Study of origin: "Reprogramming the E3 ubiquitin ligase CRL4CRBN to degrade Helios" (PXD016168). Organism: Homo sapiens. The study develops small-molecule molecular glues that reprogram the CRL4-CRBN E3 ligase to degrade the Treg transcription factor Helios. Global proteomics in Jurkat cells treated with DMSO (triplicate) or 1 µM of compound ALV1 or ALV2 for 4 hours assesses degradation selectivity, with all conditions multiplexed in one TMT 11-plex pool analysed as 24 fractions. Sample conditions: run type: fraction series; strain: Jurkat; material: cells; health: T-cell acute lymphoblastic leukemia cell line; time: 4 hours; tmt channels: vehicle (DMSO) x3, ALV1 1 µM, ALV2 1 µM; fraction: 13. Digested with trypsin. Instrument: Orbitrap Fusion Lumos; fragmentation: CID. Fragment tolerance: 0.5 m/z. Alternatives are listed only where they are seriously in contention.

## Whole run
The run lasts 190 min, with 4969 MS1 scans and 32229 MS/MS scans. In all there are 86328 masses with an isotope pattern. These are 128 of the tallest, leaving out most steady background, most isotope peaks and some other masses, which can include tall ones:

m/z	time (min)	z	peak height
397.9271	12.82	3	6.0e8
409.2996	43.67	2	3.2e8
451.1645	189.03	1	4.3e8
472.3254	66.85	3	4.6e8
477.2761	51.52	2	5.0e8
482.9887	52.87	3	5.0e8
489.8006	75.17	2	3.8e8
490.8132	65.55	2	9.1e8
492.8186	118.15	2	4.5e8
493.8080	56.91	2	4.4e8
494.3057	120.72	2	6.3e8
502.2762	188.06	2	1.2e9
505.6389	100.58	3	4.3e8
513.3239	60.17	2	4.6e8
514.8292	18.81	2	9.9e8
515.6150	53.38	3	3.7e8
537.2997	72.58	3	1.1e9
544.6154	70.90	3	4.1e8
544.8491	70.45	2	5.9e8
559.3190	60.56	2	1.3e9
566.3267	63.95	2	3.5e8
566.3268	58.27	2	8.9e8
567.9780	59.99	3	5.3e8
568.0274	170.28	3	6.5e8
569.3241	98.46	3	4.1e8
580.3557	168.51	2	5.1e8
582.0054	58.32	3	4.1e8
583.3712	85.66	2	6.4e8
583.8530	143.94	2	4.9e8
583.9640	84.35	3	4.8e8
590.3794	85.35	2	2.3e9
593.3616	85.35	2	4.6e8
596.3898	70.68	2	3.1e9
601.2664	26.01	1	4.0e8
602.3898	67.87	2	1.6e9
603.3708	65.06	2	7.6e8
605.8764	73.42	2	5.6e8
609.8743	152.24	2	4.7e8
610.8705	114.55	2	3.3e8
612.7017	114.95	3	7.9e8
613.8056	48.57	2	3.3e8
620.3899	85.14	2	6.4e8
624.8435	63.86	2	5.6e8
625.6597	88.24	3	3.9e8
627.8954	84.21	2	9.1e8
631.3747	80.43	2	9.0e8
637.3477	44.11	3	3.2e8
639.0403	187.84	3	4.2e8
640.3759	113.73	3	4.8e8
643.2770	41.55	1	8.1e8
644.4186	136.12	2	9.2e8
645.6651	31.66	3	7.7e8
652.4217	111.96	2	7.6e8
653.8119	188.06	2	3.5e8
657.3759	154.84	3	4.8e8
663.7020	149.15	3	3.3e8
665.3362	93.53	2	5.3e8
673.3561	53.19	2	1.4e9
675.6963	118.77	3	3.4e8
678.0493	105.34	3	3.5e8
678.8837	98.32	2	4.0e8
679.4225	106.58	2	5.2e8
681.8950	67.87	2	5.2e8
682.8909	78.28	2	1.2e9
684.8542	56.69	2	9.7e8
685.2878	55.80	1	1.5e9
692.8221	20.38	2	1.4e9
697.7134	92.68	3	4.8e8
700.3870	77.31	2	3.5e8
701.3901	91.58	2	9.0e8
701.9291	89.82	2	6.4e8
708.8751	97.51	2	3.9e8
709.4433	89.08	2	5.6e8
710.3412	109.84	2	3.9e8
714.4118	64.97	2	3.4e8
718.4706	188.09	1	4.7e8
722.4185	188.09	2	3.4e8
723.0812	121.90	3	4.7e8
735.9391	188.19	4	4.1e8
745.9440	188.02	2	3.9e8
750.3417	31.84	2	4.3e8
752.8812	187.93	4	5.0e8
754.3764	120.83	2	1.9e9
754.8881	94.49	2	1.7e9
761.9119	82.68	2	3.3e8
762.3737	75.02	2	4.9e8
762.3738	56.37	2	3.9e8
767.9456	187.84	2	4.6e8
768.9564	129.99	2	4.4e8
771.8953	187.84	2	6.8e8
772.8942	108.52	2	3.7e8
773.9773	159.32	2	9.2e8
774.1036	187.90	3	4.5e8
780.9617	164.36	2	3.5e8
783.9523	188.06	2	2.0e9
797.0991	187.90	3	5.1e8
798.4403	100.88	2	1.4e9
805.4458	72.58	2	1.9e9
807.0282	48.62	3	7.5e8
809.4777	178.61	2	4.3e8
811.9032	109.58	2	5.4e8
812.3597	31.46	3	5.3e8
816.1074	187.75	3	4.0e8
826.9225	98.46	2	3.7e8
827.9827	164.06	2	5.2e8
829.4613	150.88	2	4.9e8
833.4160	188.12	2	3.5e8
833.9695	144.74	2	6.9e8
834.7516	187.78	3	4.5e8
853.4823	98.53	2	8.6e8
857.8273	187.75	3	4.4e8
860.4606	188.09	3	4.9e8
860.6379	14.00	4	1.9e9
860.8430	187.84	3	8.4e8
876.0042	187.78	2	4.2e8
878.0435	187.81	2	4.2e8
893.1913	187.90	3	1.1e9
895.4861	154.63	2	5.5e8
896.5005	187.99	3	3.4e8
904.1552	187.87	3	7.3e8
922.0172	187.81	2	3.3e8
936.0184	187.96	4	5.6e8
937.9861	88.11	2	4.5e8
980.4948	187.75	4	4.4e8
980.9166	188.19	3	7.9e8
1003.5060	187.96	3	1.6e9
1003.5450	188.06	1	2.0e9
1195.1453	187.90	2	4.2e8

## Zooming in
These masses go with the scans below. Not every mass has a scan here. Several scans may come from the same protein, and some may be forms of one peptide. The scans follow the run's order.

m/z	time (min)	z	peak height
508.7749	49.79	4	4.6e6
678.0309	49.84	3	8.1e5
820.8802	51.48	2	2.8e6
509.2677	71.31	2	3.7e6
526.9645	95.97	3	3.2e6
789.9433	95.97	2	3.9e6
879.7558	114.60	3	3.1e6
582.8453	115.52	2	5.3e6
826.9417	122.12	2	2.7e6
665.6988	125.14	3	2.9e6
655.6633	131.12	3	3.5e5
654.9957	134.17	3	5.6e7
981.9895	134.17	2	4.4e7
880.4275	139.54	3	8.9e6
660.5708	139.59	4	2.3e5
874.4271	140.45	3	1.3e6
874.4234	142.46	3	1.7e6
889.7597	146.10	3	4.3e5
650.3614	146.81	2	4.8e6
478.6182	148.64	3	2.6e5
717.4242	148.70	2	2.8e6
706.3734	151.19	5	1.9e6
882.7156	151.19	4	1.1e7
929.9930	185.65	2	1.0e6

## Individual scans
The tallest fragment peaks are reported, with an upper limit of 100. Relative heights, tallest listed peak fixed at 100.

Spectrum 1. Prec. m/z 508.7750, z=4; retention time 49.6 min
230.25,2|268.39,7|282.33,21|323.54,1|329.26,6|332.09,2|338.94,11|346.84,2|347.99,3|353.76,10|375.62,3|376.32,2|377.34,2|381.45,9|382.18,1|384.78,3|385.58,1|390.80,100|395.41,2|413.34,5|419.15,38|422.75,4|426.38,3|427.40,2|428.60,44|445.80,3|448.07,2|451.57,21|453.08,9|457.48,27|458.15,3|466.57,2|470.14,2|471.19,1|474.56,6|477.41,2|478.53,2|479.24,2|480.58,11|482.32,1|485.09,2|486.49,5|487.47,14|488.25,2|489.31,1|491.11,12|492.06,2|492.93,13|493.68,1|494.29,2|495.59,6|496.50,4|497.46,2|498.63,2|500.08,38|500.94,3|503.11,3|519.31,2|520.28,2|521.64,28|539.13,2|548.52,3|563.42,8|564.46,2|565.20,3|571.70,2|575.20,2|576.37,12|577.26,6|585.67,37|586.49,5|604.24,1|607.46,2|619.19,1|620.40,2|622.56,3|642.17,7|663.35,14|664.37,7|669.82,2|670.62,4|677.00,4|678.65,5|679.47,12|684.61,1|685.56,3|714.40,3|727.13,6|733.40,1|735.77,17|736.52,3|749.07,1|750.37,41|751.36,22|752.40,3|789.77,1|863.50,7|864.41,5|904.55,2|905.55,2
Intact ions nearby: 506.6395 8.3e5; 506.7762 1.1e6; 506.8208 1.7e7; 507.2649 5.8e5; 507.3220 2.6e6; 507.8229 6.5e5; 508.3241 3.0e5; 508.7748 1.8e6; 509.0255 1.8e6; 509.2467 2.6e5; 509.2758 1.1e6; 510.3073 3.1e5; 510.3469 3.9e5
Match: (tmt)-VPHLIDHQISSGENTR
Est. probability: 99%
Source protein: SR-related and CTD-associated factor 8 (SCAF8, Q9UPN6)
Interpreted peaks: b3²⁺ = 282.33; b1 = 329.26; b4²⁺ = 338.94; b8³⁺ = 390.80; b2 = 426.38; b9³⁺ = 428.60; b6²⁺ or y12³⁺ = 453.08; b10³⁺ = 457.48; y9-H2O²⁺ = 487.47; y4 = 519.31; b7²⁺ = 521.64; b3 = 563.42; b3 iso1 = 564.46; y5 = 576.37; y5 iso1 = 577.26; b8²⁺ = 585.67; y6 = 663.35; y6 iso1 = 664.37; b10²⁺ = 685.56; y13²⁺ = 735.77; y7 = 750.37; y7 iso1 = 751.36; y8 = 863.50; y8 iso1 = 864.41; b6 = 904.55

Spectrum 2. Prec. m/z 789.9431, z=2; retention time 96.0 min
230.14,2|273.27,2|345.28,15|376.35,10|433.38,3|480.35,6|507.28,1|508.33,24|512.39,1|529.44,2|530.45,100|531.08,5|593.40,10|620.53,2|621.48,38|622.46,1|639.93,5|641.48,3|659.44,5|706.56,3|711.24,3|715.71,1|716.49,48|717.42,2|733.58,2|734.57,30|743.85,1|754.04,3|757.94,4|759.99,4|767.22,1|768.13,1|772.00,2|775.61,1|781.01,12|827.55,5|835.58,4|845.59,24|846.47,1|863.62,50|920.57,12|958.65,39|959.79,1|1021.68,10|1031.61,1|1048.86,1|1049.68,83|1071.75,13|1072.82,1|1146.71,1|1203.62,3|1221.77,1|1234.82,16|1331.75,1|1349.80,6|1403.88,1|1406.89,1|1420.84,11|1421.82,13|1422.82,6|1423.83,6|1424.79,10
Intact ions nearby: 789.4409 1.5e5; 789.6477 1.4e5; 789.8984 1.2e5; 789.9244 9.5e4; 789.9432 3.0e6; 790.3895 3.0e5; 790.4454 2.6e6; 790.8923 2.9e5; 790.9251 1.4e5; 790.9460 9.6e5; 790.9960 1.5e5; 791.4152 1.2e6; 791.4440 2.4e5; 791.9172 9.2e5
Match: (tmt)-DYILEGEPGK(tmt)
Est. probability: 99%
Source protein: Signal recognition particle subunit SRP68 (SRP68, Q9UHB9)
Interpreted peaks: b1 = 345.28; y1 = 376.35; y2 = 433.38; a2 = 480.35; b2 = 508.33; y3 = 530.45; a3 = 593.40; b3 = 621.48; b3 iso1 = 622.46; y4-H2O = 641.48; y4 = 659.44; a4 = 706.56; y5 = 716.49; y5 iso1 = 717.42; b4 = 734.57; prec-H2O²⁺ = 781.01; y6-H2O = 827.55; a5 = 835.58; y6 = 845.59; y6 iso1 = 846.47; b5 = 863.62; b6 = 920.57; y7 = 958.65; y7 iso1 = 959.79; a7 = 1021.68; b7-H2O = 1031.61; b7 = 1049.68; y8 = 1071.75; y8 iso1 = 1072.82; b8 = 1146.71; b9 = 1203.62; y9 = 1234.82

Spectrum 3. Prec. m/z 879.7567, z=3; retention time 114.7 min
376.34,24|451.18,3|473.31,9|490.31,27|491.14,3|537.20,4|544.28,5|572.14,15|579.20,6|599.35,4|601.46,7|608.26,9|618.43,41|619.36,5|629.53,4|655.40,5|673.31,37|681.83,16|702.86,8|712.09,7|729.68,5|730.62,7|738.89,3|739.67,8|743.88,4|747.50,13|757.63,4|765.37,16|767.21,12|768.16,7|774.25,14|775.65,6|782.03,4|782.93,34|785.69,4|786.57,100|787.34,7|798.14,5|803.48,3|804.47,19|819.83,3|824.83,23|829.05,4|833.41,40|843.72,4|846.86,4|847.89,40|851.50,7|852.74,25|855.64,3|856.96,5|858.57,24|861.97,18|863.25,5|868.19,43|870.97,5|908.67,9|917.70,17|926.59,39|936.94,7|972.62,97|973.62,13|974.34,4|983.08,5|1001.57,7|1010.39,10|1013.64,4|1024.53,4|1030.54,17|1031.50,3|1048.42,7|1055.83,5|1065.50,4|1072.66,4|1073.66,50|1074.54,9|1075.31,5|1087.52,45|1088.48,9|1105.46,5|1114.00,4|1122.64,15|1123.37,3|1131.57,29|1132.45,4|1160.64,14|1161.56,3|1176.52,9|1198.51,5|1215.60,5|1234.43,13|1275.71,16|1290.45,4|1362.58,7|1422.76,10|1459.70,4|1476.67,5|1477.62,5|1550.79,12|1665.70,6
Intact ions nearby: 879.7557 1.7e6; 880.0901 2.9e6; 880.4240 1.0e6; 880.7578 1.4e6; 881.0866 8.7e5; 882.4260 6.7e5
Match: (tmt)-DNLTLWTSDM(ox)QGDGE(-h2o)EQNK(tmt)
Est. probability: 55%
Other possibilities: (tmt)-DNLTLWTSDM(ox)QGD(-h2o)GEEQNK(tmt), 30%
These differ only in where the modification sits.
Source protein: 14-3-3 protein epsilon (YWHAE, P62258)
Interpreted peaks (top candidate): y1 = 376.34; y2-NH3 = 473.31; y2 = 490.31; y2 iso1 = 491.14; y9²⁺ = 608.26; y3 = 618.43; y3 iso1 = 619.36; b4-H2O = 655.40; y10²⁺ = 681.83; b10-H2O²⁺ = 702.86; b10²⁺ = 712.09; y11²⁺ = 739.67; y4 = 747.50; b11-H2O²⁺ = 767.21; y12²⁺ = 782.93; b5 = 786.57; b12²⁺ = 804.47; y13²⁺ = 833.41; y5 = 858.57; b13²⁺ = 861.97; y14-H2O²⁺ = 917.70; y14²⁺ = 926.59; b15-H2O²⁺ = 936.94; b6 = 972.62; b6 iso1 = 973.62; y15²⁺ = 983.08; b16²⁺ = 1010.39; y7 = 1030.54; y7 iso1 = 1031.50; b17-H2O²⁺ = 1065.50; b7 = 1073.66; y8 = 1087.52; y8 iso1 = 1088.48; b18-H2O²⁺ = 1122.64; b18²⁺ = 1131.57; b8 = 1160.64; b8 iso1 = 1161.56; y9 = 1215.60; b9 = 1275.71; y10 = 1362.58; b10 = 1422.76; y11-H2O = 1459.70; b11 = 1550.79; y13 = 1665.70

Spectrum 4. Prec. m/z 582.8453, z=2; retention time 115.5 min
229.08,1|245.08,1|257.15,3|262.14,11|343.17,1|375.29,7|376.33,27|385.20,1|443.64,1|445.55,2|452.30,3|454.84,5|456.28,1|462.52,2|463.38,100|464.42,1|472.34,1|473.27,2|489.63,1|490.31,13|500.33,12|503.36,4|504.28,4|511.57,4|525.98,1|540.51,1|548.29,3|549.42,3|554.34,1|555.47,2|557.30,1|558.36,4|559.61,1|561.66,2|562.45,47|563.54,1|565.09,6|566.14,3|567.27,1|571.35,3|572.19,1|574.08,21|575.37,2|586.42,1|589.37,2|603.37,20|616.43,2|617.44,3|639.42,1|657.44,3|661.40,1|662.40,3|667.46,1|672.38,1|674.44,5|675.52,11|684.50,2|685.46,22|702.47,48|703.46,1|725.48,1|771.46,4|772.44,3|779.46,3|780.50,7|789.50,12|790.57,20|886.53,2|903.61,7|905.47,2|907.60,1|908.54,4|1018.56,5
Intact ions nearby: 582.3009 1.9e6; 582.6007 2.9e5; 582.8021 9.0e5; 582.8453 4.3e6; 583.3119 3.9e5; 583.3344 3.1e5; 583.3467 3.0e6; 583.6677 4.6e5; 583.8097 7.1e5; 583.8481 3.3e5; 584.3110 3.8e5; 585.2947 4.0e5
Match: FNIDLVSK(tmt)
Est. probability: 99%
Source protein: Rab proteins geranylgeranyltransferase component A 2 (CHML, P26374) (or a close relative)
Interpreted peaks: b2 = 262.14; b3 = 375.29; y1 = 376.33; y2 = 463.38; y2 iso1 = 464.42; b4-NH3 = 473.27; b4 = 490.31; y7-H2O²⁺ = 500.33; y3 = 562.45; y3 iso1 = 563.54; prec-H2O²⁺ = 574.08; a5 = 575.37; b5 = 603.37; y4-H2O = 657.44; a6 = 674.44; y4 = 675.52; b6-NH3 = 685.46; b6 = 702.47; b6 iso1 = 703.46; b7-H2O = 771.46; b7 = 789.50; y5 = 790.57; y6 = 903.61

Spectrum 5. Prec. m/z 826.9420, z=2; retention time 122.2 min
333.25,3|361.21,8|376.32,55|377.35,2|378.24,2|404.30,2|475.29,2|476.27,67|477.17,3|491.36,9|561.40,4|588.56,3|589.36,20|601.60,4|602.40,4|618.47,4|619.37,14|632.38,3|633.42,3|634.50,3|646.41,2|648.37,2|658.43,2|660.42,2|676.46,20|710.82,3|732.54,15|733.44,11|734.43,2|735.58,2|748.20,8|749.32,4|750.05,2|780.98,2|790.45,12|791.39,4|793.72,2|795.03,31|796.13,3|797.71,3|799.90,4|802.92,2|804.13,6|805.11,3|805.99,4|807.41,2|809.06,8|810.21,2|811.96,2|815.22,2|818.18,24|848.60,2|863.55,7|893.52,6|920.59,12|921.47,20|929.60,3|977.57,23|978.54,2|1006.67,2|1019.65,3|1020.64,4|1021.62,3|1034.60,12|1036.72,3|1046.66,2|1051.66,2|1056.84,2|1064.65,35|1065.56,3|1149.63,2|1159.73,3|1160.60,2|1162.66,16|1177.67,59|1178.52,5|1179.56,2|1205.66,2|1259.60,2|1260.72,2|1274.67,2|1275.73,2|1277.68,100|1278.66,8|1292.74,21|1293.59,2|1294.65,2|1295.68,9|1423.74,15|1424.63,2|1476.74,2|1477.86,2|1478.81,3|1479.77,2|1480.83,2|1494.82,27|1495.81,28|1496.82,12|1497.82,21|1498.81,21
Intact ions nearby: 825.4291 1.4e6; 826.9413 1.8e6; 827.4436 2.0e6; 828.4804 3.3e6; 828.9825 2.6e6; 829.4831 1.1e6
Match: (tmt)-MDLSGGMLQDK(tmt)
Est. probability: 99%
Source protein: Trinucleotide repeat-containing gene 6A protein (TNRC6A, Q8NDV7)
Interpreted peaks: a1 = 333.25; b1 = 361.21; y1 = 376.32; y1 iso1 = 377.35; b2 = 476.27; b2 iso1 = 477.17; y2 = 491.36; a3 = 561.40; b3 = 589.36; y3-NH3 = 602.40; y3 = 619.37; a4 = 648.37; b4 = 676.46; y4 = 732.54; b5 = 733.44; b5 iso1 = 734.43; b6 = 790.45; b6 iso1 = 791.39; prec-H2O²⁺ = 818.18; y5 = 863.55; a7 = 893.52; y6 = 920.59; b7 = 921.47; y7 = 977.57; y7 iso1 = 978.54; b8 = 1034.60; y8 = 1064.65; y8 iso1 = 1065.56; y9-H2O = 1159.73; b9 = 1162.66; y9 = 1177.67; y9 iso1 = 1178.52; y10-NH3 = 1275.73; b10 = 1277.68; b10 iso1 = 1278.66; y10 = 1292.74; y10 iso1 = 1293.59

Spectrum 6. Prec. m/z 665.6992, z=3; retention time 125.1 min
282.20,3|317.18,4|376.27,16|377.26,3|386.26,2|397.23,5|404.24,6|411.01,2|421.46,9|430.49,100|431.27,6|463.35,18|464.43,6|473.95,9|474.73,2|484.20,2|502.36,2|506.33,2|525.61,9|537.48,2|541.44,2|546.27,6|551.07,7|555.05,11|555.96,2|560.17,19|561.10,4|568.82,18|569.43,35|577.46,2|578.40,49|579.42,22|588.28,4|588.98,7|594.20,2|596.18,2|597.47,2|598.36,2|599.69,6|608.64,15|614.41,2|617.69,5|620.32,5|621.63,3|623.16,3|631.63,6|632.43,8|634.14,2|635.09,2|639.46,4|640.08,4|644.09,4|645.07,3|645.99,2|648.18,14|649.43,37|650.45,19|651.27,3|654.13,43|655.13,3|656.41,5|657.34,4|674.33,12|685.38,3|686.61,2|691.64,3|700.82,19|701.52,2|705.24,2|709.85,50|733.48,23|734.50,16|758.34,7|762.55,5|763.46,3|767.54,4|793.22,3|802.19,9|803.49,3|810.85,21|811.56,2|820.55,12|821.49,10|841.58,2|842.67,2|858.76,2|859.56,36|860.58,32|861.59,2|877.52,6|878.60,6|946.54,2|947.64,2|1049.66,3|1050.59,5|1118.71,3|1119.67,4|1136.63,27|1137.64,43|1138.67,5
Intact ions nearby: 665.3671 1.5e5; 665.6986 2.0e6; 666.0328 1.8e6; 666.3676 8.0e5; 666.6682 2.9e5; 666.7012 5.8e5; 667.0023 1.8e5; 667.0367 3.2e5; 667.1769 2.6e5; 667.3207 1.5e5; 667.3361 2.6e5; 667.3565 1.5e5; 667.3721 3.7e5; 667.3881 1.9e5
Match: (tmt)-IYNISGN(deam)GSPLADSK(tmt)
Est. probability: 80%
Source protein: Borealin (CDCA8, Q53HL2), if the peptide is right
Interpreted peaks: y1 = 376.27; y1 iso1 = 377.26; y6²⁺ = 430.49; y2 = 463.35; y2 iso1 = 464.43; y7²⁺ = 473.95; b8²⁺ = 525.61; y9²⁺ or b9-H2O²⁺ = 560.17; b9²⁺ = 568.82; y3 = 578.40; y3 iso1 = 579.42; b10-H2O²⁺ = 608.64; b3 = 620.32; y4 = 649.43; y4 iso1 = 650.45; b11²⁺ = 674.33; b12²⁺ = 709.85; b4 = 733.48; y5 = 762.55; y5 iso1 = 763.46; b5-NH3 = 803.49; b14²⁺ = 810.85; b5 = 820.55; y6-H2O = 841.58; y6 = 859.56; b6 = 877.52; y7 = 946.54; b8 = 1049.66; b9 = 1136.63

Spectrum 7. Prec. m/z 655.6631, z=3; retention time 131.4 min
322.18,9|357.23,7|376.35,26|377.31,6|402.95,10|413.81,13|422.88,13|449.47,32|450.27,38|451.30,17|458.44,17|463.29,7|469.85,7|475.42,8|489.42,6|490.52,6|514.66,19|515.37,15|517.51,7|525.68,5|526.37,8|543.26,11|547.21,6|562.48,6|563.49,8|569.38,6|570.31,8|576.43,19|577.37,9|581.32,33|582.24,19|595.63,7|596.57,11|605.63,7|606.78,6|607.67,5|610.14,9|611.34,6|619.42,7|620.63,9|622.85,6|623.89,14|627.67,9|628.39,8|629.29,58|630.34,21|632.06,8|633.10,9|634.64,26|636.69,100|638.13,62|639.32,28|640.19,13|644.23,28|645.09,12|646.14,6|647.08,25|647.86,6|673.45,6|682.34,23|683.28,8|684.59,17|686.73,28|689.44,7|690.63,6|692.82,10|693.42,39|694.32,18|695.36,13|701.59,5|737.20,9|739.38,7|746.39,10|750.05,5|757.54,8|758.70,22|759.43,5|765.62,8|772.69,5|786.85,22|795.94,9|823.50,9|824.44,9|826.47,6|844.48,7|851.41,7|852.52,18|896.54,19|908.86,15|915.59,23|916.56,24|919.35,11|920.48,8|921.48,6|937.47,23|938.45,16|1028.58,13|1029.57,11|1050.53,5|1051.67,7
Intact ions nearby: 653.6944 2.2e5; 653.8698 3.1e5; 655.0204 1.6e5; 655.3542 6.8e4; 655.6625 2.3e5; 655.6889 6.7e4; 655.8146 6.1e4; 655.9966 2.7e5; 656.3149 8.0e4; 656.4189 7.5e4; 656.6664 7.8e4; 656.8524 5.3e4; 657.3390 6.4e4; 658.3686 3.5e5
Match: (tmt)-NIGDQSAINELMQM(ox)R
Est. probability: 95%
Source protein: Signal recognition particle subunit SRP68 (SRP68, Q9UHB9)
Interpreted peaks: y2 = 322.18; b7-H2O²⁺ = 449.47; y3 = 450.27; b7²⁺ = 458.44; y4 = 581.32; b4 = 629.29; b4 iso1 = 630.34; b10²⁺ = 636.69; b5 = 757.54; b12²⁺ = 758.70; y6 = 823.50; b6-H2O = 826.47; b6 = 844.48; b7 = 915.59; y7 = 937.47; y7 iso1 = 938.45; b8 = 1028.58; b8 iso1 = 1029.57; y8 = 1050.53

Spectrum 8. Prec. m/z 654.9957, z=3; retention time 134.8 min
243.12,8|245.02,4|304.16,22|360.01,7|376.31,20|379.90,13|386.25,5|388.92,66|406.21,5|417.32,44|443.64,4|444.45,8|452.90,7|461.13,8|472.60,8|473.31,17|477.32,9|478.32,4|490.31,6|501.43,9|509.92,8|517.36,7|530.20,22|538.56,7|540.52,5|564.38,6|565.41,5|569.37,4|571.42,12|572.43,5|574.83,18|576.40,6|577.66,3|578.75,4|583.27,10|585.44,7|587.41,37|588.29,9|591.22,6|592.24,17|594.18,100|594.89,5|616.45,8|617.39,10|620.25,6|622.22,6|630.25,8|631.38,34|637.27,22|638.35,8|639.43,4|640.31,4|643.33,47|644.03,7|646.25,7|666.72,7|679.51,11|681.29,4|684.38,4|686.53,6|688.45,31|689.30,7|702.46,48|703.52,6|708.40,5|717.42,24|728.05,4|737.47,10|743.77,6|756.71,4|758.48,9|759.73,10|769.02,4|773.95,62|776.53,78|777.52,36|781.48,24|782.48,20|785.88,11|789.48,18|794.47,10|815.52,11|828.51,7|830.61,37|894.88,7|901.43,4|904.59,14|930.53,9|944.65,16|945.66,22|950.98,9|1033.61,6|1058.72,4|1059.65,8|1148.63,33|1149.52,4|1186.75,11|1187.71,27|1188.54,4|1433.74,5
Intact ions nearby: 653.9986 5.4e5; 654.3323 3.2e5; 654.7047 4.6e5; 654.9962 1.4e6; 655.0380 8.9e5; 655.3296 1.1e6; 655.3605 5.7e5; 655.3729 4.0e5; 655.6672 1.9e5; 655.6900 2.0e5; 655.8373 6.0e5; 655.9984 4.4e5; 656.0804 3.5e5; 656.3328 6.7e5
Match: (tmt)-ESEITDEDIDGILER
Est. probability: 99%
Source protein: SWI/SNF-related matrix-associated actin-dependent regulator of chromatin subfamily A member 5 (SMARCA5, O60264)
Interpreted peaks: y2 = 304.16; y3 = 417.32; b7²⁺ = 517.36; y9²⁺ or y4 = 530.20; y5-H2O = 569.37; b8²⁺ = 574.83; y5 = 587.41; y5 iso1 = 588.29; b9²⁺ = 631.38; y6-H2O = 684.38; b4 = 688.45; b4 iso1 = 689.30; y6 = 702.46; y6 iso1 = 703.52; b11-H2O²⁺ = 708.40; b11²⁺ = 717.42; y13²⁺ = 759.73; b12²⁺ = 773.95; b5 = 789.48; y7 = 815.52; b13²⁺ = 830.61; b6 = 904.59; y8 = 930.53; b7 = 1033.61; y9 = 1059.65; b8 = 1148.63; b8 iso1 = 1149.52; b11 = 1433.74

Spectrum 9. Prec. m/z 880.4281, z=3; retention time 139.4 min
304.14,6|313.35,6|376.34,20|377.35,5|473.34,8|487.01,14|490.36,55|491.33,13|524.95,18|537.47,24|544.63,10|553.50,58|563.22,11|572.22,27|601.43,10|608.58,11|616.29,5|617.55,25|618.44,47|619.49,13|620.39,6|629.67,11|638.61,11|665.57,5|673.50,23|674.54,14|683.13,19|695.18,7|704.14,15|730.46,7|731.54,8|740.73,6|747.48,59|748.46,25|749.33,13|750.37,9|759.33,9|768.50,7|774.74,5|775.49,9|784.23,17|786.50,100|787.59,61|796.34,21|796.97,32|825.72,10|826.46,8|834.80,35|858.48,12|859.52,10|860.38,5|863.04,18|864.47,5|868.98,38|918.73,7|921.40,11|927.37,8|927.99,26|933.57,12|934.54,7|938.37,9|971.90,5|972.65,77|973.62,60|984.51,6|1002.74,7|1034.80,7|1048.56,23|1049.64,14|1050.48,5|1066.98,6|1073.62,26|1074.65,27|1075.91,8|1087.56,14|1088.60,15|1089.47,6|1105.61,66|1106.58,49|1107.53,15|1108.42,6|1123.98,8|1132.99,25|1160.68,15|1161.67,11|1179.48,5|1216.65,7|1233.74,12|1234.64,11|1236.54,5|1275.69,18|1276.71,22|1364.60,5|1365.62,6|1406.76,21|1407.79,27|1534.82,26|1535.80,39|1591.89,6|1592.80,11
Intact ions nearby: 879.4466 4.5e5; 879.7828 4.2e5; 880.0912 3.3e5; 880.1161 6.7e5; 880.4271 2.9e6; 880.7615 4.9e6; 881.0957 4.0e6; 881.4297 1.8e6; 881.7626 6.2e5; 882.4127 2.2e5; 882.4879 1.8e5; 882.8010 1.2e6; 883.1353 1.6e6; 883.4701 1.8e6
Match: (tmt)-DNLTLWTSDMQGDGEEQNK(tmt)
Est. probability: 99%
Source protein: 14-3-3 protein epsilon (YWHAE, P62258)
Interpreted peaks: y1 = 376.34; y1 iso1 = 377.35; y2-NH3 = 473.34; b6²⁺ = 487.01; y2 = 490.36; y2 iso1 = 491.33; y7²⁺ = 524.95; y8²⁺ = 553.50; y3-NH3 = 601.43; y9²⁺ = 617.55; y3 = 618.44; y3 iso1 = 619.49; b9²⁺ = 638.61; b4 = 673.50; y10²⁺ = 683.13; b10²⁺ = 704.14; y4-NH3 = 730.46; y11-H2O²⁺ = 731.54; y4 = 747.48; y4 iso1 = 748.46; b5-H2O = 768.50; y12²⁺ = 784.23; b5 = 786.50; b5 iso1 = 787.59; b12²⁺ = 796.34; y13²⁺ = 834.80; y5-H2O = 858.48; y14²⁺ = 927.37; y6 = 933.57; y6 iso1 = 934.54; b6 = 972.65; b6 iso1 = 973.62; b16-H2O²⁺ = 1002.74; y16²⁺ = 1034.80; y7 = 1048.56; y7 iso1 = 1049.64; b7 = 1073.62; y8-H2O = 1087.56; y8-NH3 = 1088.60; y8-NH3 iso1 = 1089.47; y8 = 1105.61; y8 iso1 = 1106.58; b8 = 1160.68; b8 iso1 = 1161.67; y9-NH3 = 1216.65; y9 = 1233.74; y9 iso1 = 1234.64; b9 = 1275.69; y10 = 1364.60; b10 = 1406.76; b11 = 1534.82; b12 = 1591.89

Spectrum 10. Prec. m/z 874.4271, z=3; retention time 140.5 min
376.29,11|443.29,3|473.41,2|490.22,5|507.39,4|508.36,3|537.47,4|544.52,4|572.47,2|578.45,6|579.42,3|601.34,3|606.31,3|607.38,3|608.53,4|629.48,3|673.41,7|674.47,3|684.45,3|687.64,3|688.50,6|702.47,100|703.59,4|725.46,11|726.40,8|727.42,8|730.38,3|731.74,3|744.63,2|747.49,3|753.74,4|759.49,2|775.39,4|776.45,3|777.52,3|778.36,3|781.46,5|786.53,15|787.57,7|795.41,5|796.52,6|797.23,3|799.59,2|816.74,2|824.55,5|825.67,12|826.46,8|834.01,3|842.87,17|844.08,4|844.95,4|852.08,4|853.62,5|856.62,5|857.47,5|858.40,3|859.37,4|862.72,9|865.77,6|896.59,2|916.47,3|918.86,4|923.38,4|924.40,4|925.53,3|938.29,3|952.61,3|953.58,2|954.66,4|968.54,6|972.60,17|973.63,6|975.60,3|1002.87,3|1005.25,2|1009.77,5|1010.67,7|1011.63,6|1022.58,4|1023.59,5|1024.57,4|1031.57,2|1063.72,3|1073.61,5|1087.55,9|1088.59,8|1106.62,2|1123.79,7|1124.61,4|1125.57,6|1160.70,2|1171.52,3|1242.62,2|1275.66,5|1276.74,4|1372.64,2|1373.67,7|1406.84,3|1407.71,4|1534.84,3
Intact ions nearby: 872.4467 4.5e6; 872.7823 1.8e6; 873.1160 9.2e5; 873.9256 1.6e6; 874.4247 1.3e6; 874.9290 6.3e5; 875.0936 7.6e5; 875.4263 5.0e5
Relative to scan 9, this peptide measures about 18.00 Da lighter. The peaks in common include that scan's b5, b6, b7, b8, b9, b11, y1 and y4. Moved by the same mass, divided by the ion's charge: that scan's y8 to 1087.55, y13²⁺ to 825.67.
Match: (tmt)-DNLTLWTSDMQGD(-h2o)GEEQNK(tmt)
Est. probability: 80%
Other possibilities: (tmt)-DNLTLWTSDMQGDGE(-h2o)EQNK(tmt), 10%
These differ only in where the modification sits.
Source protein: 14-3-3 protein epsilon (YWHAE, P62258)
Interpreted peaks (top candidate): y1 = 376.29; y3-NH3 = 601.34; b4 = 673.41; b4 iso1 = 674.47; y4-NH3 = 730.38; y4 = 747.49; b5 = 786.53; b5 iso1 = 787.57; y13²⁺ = 825.67; y6-NH3 = 916.47; b6 = 972.60; b6 iso1 = 973.63; b7 = 1073.61; y8 = 1087.55; b8 = 1160.70; b9 = 1275.66; b9 iso1 = 1276.74; b11 = 1534.84

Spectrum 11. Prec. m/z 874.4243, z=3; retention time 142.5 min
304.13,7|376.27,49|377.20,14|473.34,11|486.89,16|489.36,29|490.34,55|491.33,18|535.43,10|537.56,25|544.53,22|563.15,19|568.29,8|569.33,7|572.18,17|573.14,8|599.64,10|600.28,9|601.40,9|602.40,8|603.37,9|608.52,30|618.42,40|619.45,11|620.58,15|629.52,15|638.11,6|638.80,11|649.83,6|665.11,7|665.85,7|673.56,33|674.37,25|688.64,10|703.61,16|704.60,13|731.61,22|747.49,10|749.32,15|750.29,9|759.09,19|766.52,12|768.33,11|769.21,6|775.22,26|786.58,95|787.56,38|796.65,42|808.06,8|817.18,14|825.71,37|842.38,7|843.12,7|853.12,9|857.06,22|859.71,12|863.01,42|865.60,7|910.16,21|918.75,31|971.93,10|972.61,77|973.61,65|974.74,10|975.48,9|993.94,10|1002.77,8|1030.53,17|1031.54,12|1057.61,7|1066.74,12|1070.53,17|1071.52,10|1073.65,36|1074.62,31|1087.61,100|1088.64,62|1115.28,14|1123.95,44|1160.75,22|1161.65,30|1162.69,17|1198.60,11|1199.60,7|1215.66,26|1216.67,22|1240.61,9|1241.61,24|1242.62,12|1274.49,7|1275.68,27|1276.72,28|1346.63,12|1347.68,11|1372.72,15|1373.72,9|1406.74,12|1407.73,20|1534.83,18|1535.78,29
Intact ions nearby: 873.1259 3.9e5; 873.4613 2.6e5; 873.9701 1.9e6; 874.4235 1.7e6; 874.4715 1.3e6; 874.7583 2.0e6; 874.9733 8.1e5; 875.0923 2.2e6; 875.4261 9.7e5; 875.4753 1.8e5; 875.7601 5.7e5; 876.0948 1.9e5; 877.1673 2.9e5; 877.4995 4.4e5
Compared with scan 9, this peptide measures about 18.01 Da lighter. Recurring here: that scan's b9, b10, b11, b12²⁺, y1, y2, y3 and y4. Moved by the same mass, divided by the ion's charge: that scan's y7 to 1030.53, y8 to 1087.61, y9 to 1215.66, y9²⁺ to 608.52, y10 to 1346.63.
Match: (tmt)-DNLTLWTSDMQGD(-h2o)GEEQNK(tmt)
Est. probability: 75%
Other possibilities: (tmt)-DNLTLWTSDMQGDGE(-h2o)EQNK(tmt), 15%
These differ only in where the modification sits.
Source protein: 14-3-3 protein epsilon (YWHAE, P62258)
Interpreted peaks (top candidate): y1 = 376.27; y1 iso1 = 377.20; y2-NH3 = 473.34; y2 = 490.34; y2 iso1 = 491.33; y8²⁺ or a3 = 544.53; y9²⁺ = 608.52; y3 = 618.42; y3 iso1 = 619.45; b9-H2O²⁺ = 629.52; y10-H2O²⁺ = 665.11; b4 or y10²⁺ = 673.56; y11²⁺ = 731.61; y4 = 747.49; b11-H2O²⁺ = 759.09; y12²⁺ = 775.22; b5 = 786.58; b5 iso1 = 787.56; b12²⁺ = 796.65; y13²⁺ = 825.71; y14²⁺ = 918.75; b6 = 972.61; b16²⁺ = 1002.77; y7 = 1030.53; y7 iso1 = 1031.54; b17-H2O²⁺ = 1057.61; b17²⁺ = 1066.74; y8-NH3 = 1070.53; y8-NH3 iso1 = 1071.52; b7 = 1073.65; b7 iso1 = 1074.62; y8 = 1087.61; y8 iso1 = 1088.64; b18²⁺ = 1123.95; b8 = 1160.75; y9-NH3 = 1198.60; y9-NH3 iso1 = 1199.60; y9 = 1215.66; y9 iso1 = 1216.67; b9 = 1275.68; y10 = 1346.63; y10 iso1 = 1347.68; b10 = 1406.74; b11 = 1534.83

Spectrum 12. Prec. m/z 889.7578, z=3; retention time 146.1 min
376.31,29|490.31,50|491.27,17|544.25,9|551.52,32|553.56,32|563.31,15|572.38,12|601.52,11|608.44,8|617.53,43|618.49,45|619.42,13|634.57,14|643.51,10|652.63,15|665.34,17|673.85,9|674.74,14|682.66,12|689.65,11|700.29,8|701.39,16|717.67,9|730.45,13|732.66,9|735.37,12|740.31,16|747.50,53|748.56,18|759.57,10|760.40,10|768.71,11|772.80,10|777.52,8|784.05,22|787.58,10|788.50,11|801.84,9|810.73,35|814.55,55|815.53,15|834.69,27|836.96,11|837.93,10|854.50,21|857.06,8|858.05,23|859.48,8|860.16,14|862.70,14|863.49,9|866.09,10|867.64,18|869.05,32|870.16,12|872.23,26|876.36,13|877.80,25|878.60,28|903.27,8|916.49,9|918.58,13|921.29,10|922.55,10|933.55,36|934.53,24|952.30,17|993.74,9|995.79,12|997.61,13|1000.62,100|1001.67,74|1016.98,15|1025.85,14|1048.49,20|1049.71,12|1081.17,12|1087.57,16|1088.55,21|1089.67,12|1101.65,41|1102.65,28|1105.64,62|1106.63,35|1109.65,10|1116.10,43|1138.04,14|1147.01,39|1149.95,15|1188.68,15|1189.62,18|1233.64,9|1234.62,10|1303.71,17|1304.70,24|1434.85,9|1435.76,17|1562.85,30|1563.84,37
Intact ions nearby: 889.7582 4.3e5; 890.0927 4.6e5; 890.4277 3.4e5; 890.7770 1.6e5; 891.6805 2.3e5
Compared with scan 9, this peptide measures about 27.99 Da heavier. Recurring here: scan 9's y4, y6, y8, y8²⁺, y9, y9²⁺, y12²⁺ and y13²⁺. Shifted by that mass: that scan's b4 to 701.39, b5 to 814.55, b6 to 1000.62, b7 to 1101.65, b8 to 1188.68.
Match: (tmt)-DNLT(fo)LWTSDMQGDGEEQNK(tmt)
Est. probability: 85%
Source protein: 14-3-3 protein epsilon (YWHAE, P62258)
Interpreted peaks: y1 = 376.31; y2 = 490.31; y2 iso1 = 491.27; b7²⁺ = 551.52; y8²⁺ = 553.56; b3 = 572.38; y9²⁺ = 617.53; y3 = 618.49; y3 iso1 = 619.42; b9-H2O²⁺ = 643.51; b9²⁺ = 652.63; b4 = 701.39; y4-NH3 = 730.45; y11²⁺ = 740.31; y4 = 747.50; y4 iso1 = 748.56; y12²⁺ = 784.05; b12²⁺ = 810.73; b5 = 814.55; b5 iso1 = 815.53; y13²⁺ = 834.69; y6-NH3 = 916.49; y6 = 933.55; y6 iso1 = 934.53; b6 = 1000.62; b6 iso1 = 1001.67; y7 or y16²⁺ = 1048.49; y8-H2O = 1087.57; y8-NH3 = 1088.55; b7 = 1101.65; b7 iso1 = 1102.65; y8 = 1105.64; y8 iso1 = 1106.63; b8 = 1188.68; y9 = 1233.64; b9 = 1303.71; b10 = 1434.85; b11 = 1562.85; b11 iso1 = 1563.84

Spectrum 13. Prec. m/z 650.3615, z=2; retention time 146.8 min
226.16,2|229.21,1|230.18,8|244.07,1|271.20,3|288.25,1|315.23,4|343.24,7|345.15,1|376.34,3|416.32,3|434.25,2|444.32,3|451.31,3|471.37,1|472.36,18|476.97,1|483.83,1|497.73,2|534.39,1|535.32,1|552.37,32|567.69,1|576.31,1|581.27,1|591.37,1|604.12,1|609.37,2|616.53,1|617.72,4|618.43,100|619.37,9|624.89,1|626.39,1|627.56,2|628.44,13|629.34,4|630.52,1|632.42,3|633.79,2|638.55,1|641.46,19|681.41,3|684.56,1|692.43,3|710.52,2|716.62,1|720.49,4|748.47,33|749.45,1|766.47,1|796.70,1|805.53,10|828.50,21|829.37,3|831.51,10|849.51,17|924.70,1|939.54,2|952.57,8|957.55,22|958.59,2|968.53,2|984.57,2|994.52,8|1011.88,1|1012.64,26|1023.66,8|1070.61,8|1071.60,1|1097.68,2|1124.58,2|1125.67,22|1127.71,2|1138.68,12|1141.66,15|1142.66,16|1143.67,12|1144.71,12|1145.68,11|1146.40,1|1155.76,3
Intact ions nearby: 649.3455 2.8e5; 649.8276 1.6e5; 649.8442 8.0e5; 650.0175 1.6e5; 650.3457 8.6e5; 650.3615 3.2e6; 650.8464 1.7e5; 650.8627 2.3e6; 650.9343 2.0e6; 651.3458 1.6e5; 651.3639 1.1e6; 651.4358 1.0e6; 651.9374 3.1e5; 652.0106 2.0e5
Match: (tmt)-LEFETYLR
Est. probability: 99%
Source protein: DNA repair protein complementing XP-C cells (XPC, Q01831)
Interpreted peaks: y2-NH3 = 271.20; a1 = 315.23; b1 = 343.24; y3-NH3 = 434.25; a2 = 444.32; y3 = 451.31; b2 = 472.36; y4 = 552.37; prec-H2O²⁺ = 641.46; y5 = 681.41; a4 = 720.49; b4 = 748.47; b4 iso1 = 749.45; y6 = 828.50; y6 iso1 = 829.37; b5-H2O = 831.51; b5 = 849.51; y7-H2O = 939.54; y7 = 957.55; y7 iso1 = 958.59; b6-H2O = 994.52; b6 = 1012.64; b7 = 1125.67

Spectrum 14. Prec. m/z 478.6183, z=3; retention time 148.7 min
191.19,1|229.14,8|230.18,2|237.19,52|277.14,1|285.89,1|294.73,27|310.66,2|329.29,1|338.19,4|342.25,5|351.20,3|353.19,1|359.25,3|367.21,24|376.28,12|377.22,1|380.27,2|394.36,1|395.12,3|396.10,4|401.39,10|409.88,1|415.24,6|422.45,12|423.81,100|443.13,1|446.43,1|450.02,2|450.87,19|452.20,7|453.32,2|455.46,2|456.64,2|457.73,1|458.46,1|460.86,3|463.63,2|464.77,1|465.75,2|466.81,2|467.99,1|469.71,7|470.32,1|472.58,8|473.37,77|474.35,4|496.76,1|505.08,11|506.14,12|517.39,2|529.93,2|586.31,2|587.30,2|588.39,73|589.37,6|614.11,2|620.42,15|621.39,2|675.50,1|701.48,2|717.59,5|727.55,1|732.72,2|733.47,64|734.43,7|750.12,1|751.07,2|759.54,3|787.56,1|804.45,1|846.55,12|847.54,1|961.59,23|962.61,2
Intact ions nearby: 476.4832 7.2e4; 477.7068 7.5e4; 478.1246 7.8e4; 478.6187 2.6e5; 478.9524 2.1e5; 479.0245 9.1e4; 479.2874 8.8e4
Match: (tmt)-EFNLLDPK(tmt)
Est. probability: 99%
Source protein: MOB kinase activator 2 (MOB2, Q70IA6)
Interpreted peaks: y2²⁺ = 237.19; y3²⁺ = 294.73; y4-H2O²⁺ = 342.25; y4²⁺ = 351.20; b4²⁺ = 367.21; y1 = 376.28; y1 iso1 = 377.22; b5²⁺ = 423.81; y2 = 473.37; y2 iso1 = 474.35; y3 = 588.39; y3 iso1 = 589.37; b3 = 620.42; b3 iso1 = 621.39; y4 = 701.48; b4 = 733.47; b4 iso1 = 734.43; b5 = 846.55; b5 iso1 = 847.54; b6 = 961.59; b6 iso1 = 962.61

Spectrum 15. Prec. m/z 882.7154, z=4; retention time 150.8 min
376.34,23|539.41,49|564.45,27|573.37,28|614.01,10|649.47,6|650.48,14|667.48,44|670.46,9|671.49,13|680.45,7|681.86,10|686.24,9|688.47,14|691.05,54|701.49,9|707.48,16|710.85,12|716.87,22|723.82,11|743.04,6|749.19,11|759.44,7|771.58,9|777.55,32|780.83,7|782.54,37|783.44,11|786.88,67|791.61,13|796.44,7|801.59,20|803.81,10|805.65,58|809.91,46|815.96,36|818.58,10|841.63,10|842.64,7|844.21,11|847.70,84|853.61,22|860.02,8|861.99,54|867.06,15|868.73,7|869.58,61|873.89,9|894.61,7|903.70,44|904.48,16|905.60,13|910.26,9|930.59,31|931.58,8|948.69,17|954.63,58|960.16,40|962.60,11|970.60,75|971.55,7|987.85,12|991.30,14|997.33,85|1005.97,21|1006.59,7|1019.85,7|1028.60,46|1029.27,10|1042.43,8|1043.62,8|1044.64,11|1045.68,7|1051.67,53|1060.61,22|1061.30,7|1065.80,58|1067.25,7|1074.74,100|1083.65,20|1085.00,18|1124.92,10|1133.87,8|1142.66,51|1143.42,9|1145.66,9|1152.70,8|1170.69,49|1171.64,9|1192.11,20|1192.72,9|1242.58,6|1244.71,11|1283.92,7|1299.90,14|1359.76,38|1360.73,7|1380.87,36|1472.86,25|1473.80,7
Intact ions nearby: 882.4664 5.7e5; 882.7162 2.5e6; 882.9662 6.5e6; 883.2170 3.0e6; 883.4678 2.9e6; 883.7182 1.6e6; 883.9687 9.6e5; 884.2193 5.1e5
Match: (tmt)-VGGASSLENTVDLHISNSHPLSLTSDQYK(tmt)
Est. probability: 99%
Source protein: Interferon regulatory factor 3 (IRF3, Q14653)
Interpreted peaks: y1 = 376.34; y2 = 539.41; y3-H2O = 649.47; y3-NH3 = 650.48; y3 = 667.48; b6-H2O = 670.46; b6 = 688.47; y10²⁺ = 691.05; y11²⁺ = 759.44; y4 = 782.54; y4 iso1 = 783.44; b21³⁺ = 786.88; b14-H2O²⁺ = 796.44; b7 = 801.59; b14²⁺ = 805.65; b22³⁺ = 815.96; y13²⁺ = 860.02; b15²⁺ = 861.99; y21³⁺ = 867.06; y5 = 869.58; y14-H2O²⁺ = 894.61; y14²⁺ = 903.70; b8 = 930.59; b8 iso1 = 931.58; b26³⁺ = 954.63; y15²⁺ = 960.16; b17²⁺ = 962.60; y6 = 970.60; y6 iso1 = 971.55; b27³⁺ or b18-H2O²⁺ = 997.33; b18²⁺ or y25³⁺ = 1005.97; y16-H2O²⁺ = 1019.85; y16²⁺ = 1028.60; b9 = 1044.64; b9 iso1 = 1045.68; b28³⁺ = 1051.67; b19-H2O²⁺ = 1065.80; y28³⁺ = 1067.25; b19²⁺ = 1074.74; y7 = 1083.65; y18-H2O²⁺ = 1133.87; y18²⁺ = 1142.66; b10 = 1145.66; y8-H2O = 1152.70; y8 = 1170.69; y8 iso1 = 1171.64; y19²⁺ = 1192.11; b11 = 1244.71; y9 = 1283.92; y21²⁺ = 1299.90; b12 = 1359.76; b12 iso1 = 1360.73; y10 = 1380.87; b13 = 1472.86; b13 iso1 = 1473.80

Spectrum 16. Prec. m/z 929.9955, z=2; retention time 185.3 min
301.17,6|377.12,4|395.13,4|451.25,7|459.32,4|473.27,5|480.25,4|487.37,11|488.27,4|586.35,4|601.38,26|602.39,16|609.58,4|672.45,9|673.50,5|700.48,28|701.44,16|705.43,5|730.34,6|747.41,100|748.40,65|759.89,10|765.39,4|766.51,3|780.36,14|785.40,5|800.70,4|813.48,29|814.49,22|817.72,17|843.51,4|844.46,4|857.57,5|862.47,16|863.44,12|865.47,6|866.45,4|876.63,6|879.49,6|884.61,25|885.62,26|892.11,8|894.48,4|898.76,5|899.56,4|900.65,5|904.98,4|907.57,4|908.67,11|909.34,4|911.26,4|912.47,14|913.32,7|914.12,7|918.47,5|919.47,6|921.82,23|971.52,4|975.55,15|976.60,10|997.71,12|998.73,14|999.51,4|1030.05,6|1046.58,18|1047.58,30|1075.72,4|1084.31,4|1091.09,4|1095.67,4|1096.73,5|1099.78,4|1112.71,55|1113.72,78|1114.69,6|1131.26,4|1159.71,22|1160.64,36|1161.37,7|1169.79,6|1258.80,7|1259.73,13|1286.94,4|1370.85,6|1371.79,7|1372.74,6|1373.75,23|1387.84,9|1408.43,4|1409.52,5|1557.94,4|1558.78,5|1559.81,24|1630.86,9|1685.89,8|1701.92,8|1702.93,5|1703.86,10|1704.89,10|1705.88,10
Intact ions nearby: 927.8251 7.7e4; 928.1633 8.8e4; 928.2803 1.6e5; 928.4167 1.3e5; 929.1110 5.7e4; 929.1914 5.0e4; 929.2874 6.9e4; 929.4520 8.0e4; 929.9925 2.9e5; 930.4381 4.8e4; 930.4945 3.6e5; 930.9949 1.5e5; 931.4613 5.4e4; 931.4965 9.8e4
Match: (tmt)-AWNVLALDGSNWQR
Est. probability: 99%
Source protein: F-box/LRR-repeat protein 20 (FBXL20, Q96IG2)
Interpreted peaks: b1 = 301.17; a2 = 459.32; b2 = 487.37; y4-NH3 = 586.35; b3 = 601.38; a4 = 672.45; b4 = 700.48; b4 iso1 = 701.44; y6-NH3 = 730.34; y6 = 747.41; b5 = 813.48; y7 = 862.47; b6 = 884.61; y8 = 975.55; y8 iso1 = 976.60; b7 = 997.71; y9 = 1046.58; b8-NH3 = 1095.67; b8 = 1112.71; y10 = 1159.71; b9 = 1169.79; y11 = 1258.80; b11 = 1370.85; y13 = 1558.78

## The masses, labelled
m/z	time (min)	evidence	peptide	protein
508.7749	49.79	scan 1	(tmt)-VPHLIDHQISSGENTR	SCAF8
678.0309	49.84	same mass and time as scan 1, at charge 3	(tmt)-VPHLIDHQISSGENTR	SCAF8
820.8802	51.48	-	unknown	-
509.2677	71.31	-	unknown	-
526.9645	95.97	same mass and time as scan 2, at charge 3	(tmt)-DYILEGEPGK(tmt)	SRP68
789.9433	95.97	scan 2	(tmt)-DYILEGEPGK(tmt)	SRP68
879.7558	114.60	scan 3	(tmt)-DNLTLWTSDM(ox)QGDGE(-h2o)EQNK(tmt) (site uncertain)	YWHAE
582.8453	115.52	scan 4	FNIDLVSK(tmt)	CHML (or a close relative)
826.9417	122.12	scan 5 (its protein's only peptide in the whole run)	(tmt)-MDLSGGMLQDK(tmt)	TNRC6A (rests on one peptide)
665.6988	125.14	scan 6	(tmt)-IYNISGN(deam)GSPLADSK(tmt) (uncertain)	CDCA8, if the peptide is right
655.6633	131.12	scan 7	(tmt)-NIGDQSAINELMQM(ox)R	SRP68
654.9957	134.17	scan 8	(tmt)-ESEITDEDIDGILER	SMARCA5
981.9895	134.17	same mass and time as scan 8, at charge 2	(tmt)-ESEITDEDIDGILER	SMARCA5
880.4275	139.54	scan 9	(tmt)-DNLTLWTSDMQGDGEEQNK(tmt)	YWHAE
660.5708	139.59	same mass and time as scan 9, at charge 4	(tmt)-DNLTLWTSDMQGDGEEQNK(tmt)	YWHAE
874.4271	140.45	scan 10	(tmt)-DNLTLWTSDMQGD(-h2o)GEEQNK(tmt) (site uncertain)	YWHAE
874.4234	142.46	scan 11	(tmt)-DNLTLWTSDMQGD(-h2o)GEEQNK(tmt) (site uncertain)	YWHAE
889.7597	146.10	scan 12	(tmt)-DNLT(fo)LWTSDMQGDGEEQNK(tmt)	YWHAE
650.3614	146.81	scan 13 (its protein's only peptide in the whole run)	(tmt)-LEFETYLR	XPC (rests on one peptide)
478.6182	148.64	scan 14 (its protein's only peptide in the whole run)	(tmt)-EFNLLDPK(tmt)	MOB2 (rests on one peptide)
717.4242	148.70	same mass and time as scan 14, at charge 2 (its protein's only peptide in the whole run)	(tmt)-EFNLLDPK(tmt)	MOB2 (rests on one peptide)
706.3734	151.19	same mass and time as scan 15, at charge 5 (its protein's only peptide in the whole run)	(tmt)-VGGASSLENTVDLHISNSHPLSLTSDQYK(tmt)	IRF3 (rests on one peptide)
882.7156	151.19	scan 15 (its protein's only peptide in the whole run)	(tmt)-VGGASSLENTVDLHISNSHPLSLTSDQYK(tmt)	IRF3 (rests on one peptide)
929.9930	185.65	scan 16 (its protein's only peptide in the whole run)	(tmt)-AWNVLALDGSNWQR	FBXL20 (rests on one peptide)

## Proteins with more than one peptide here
- Scans 2 and 7: 2 peptides of Signal recognition particle subunit SRP68 (SRP68, Q9UHB9). These scans cover residues 250-264 and 363-372 of its 627 residues.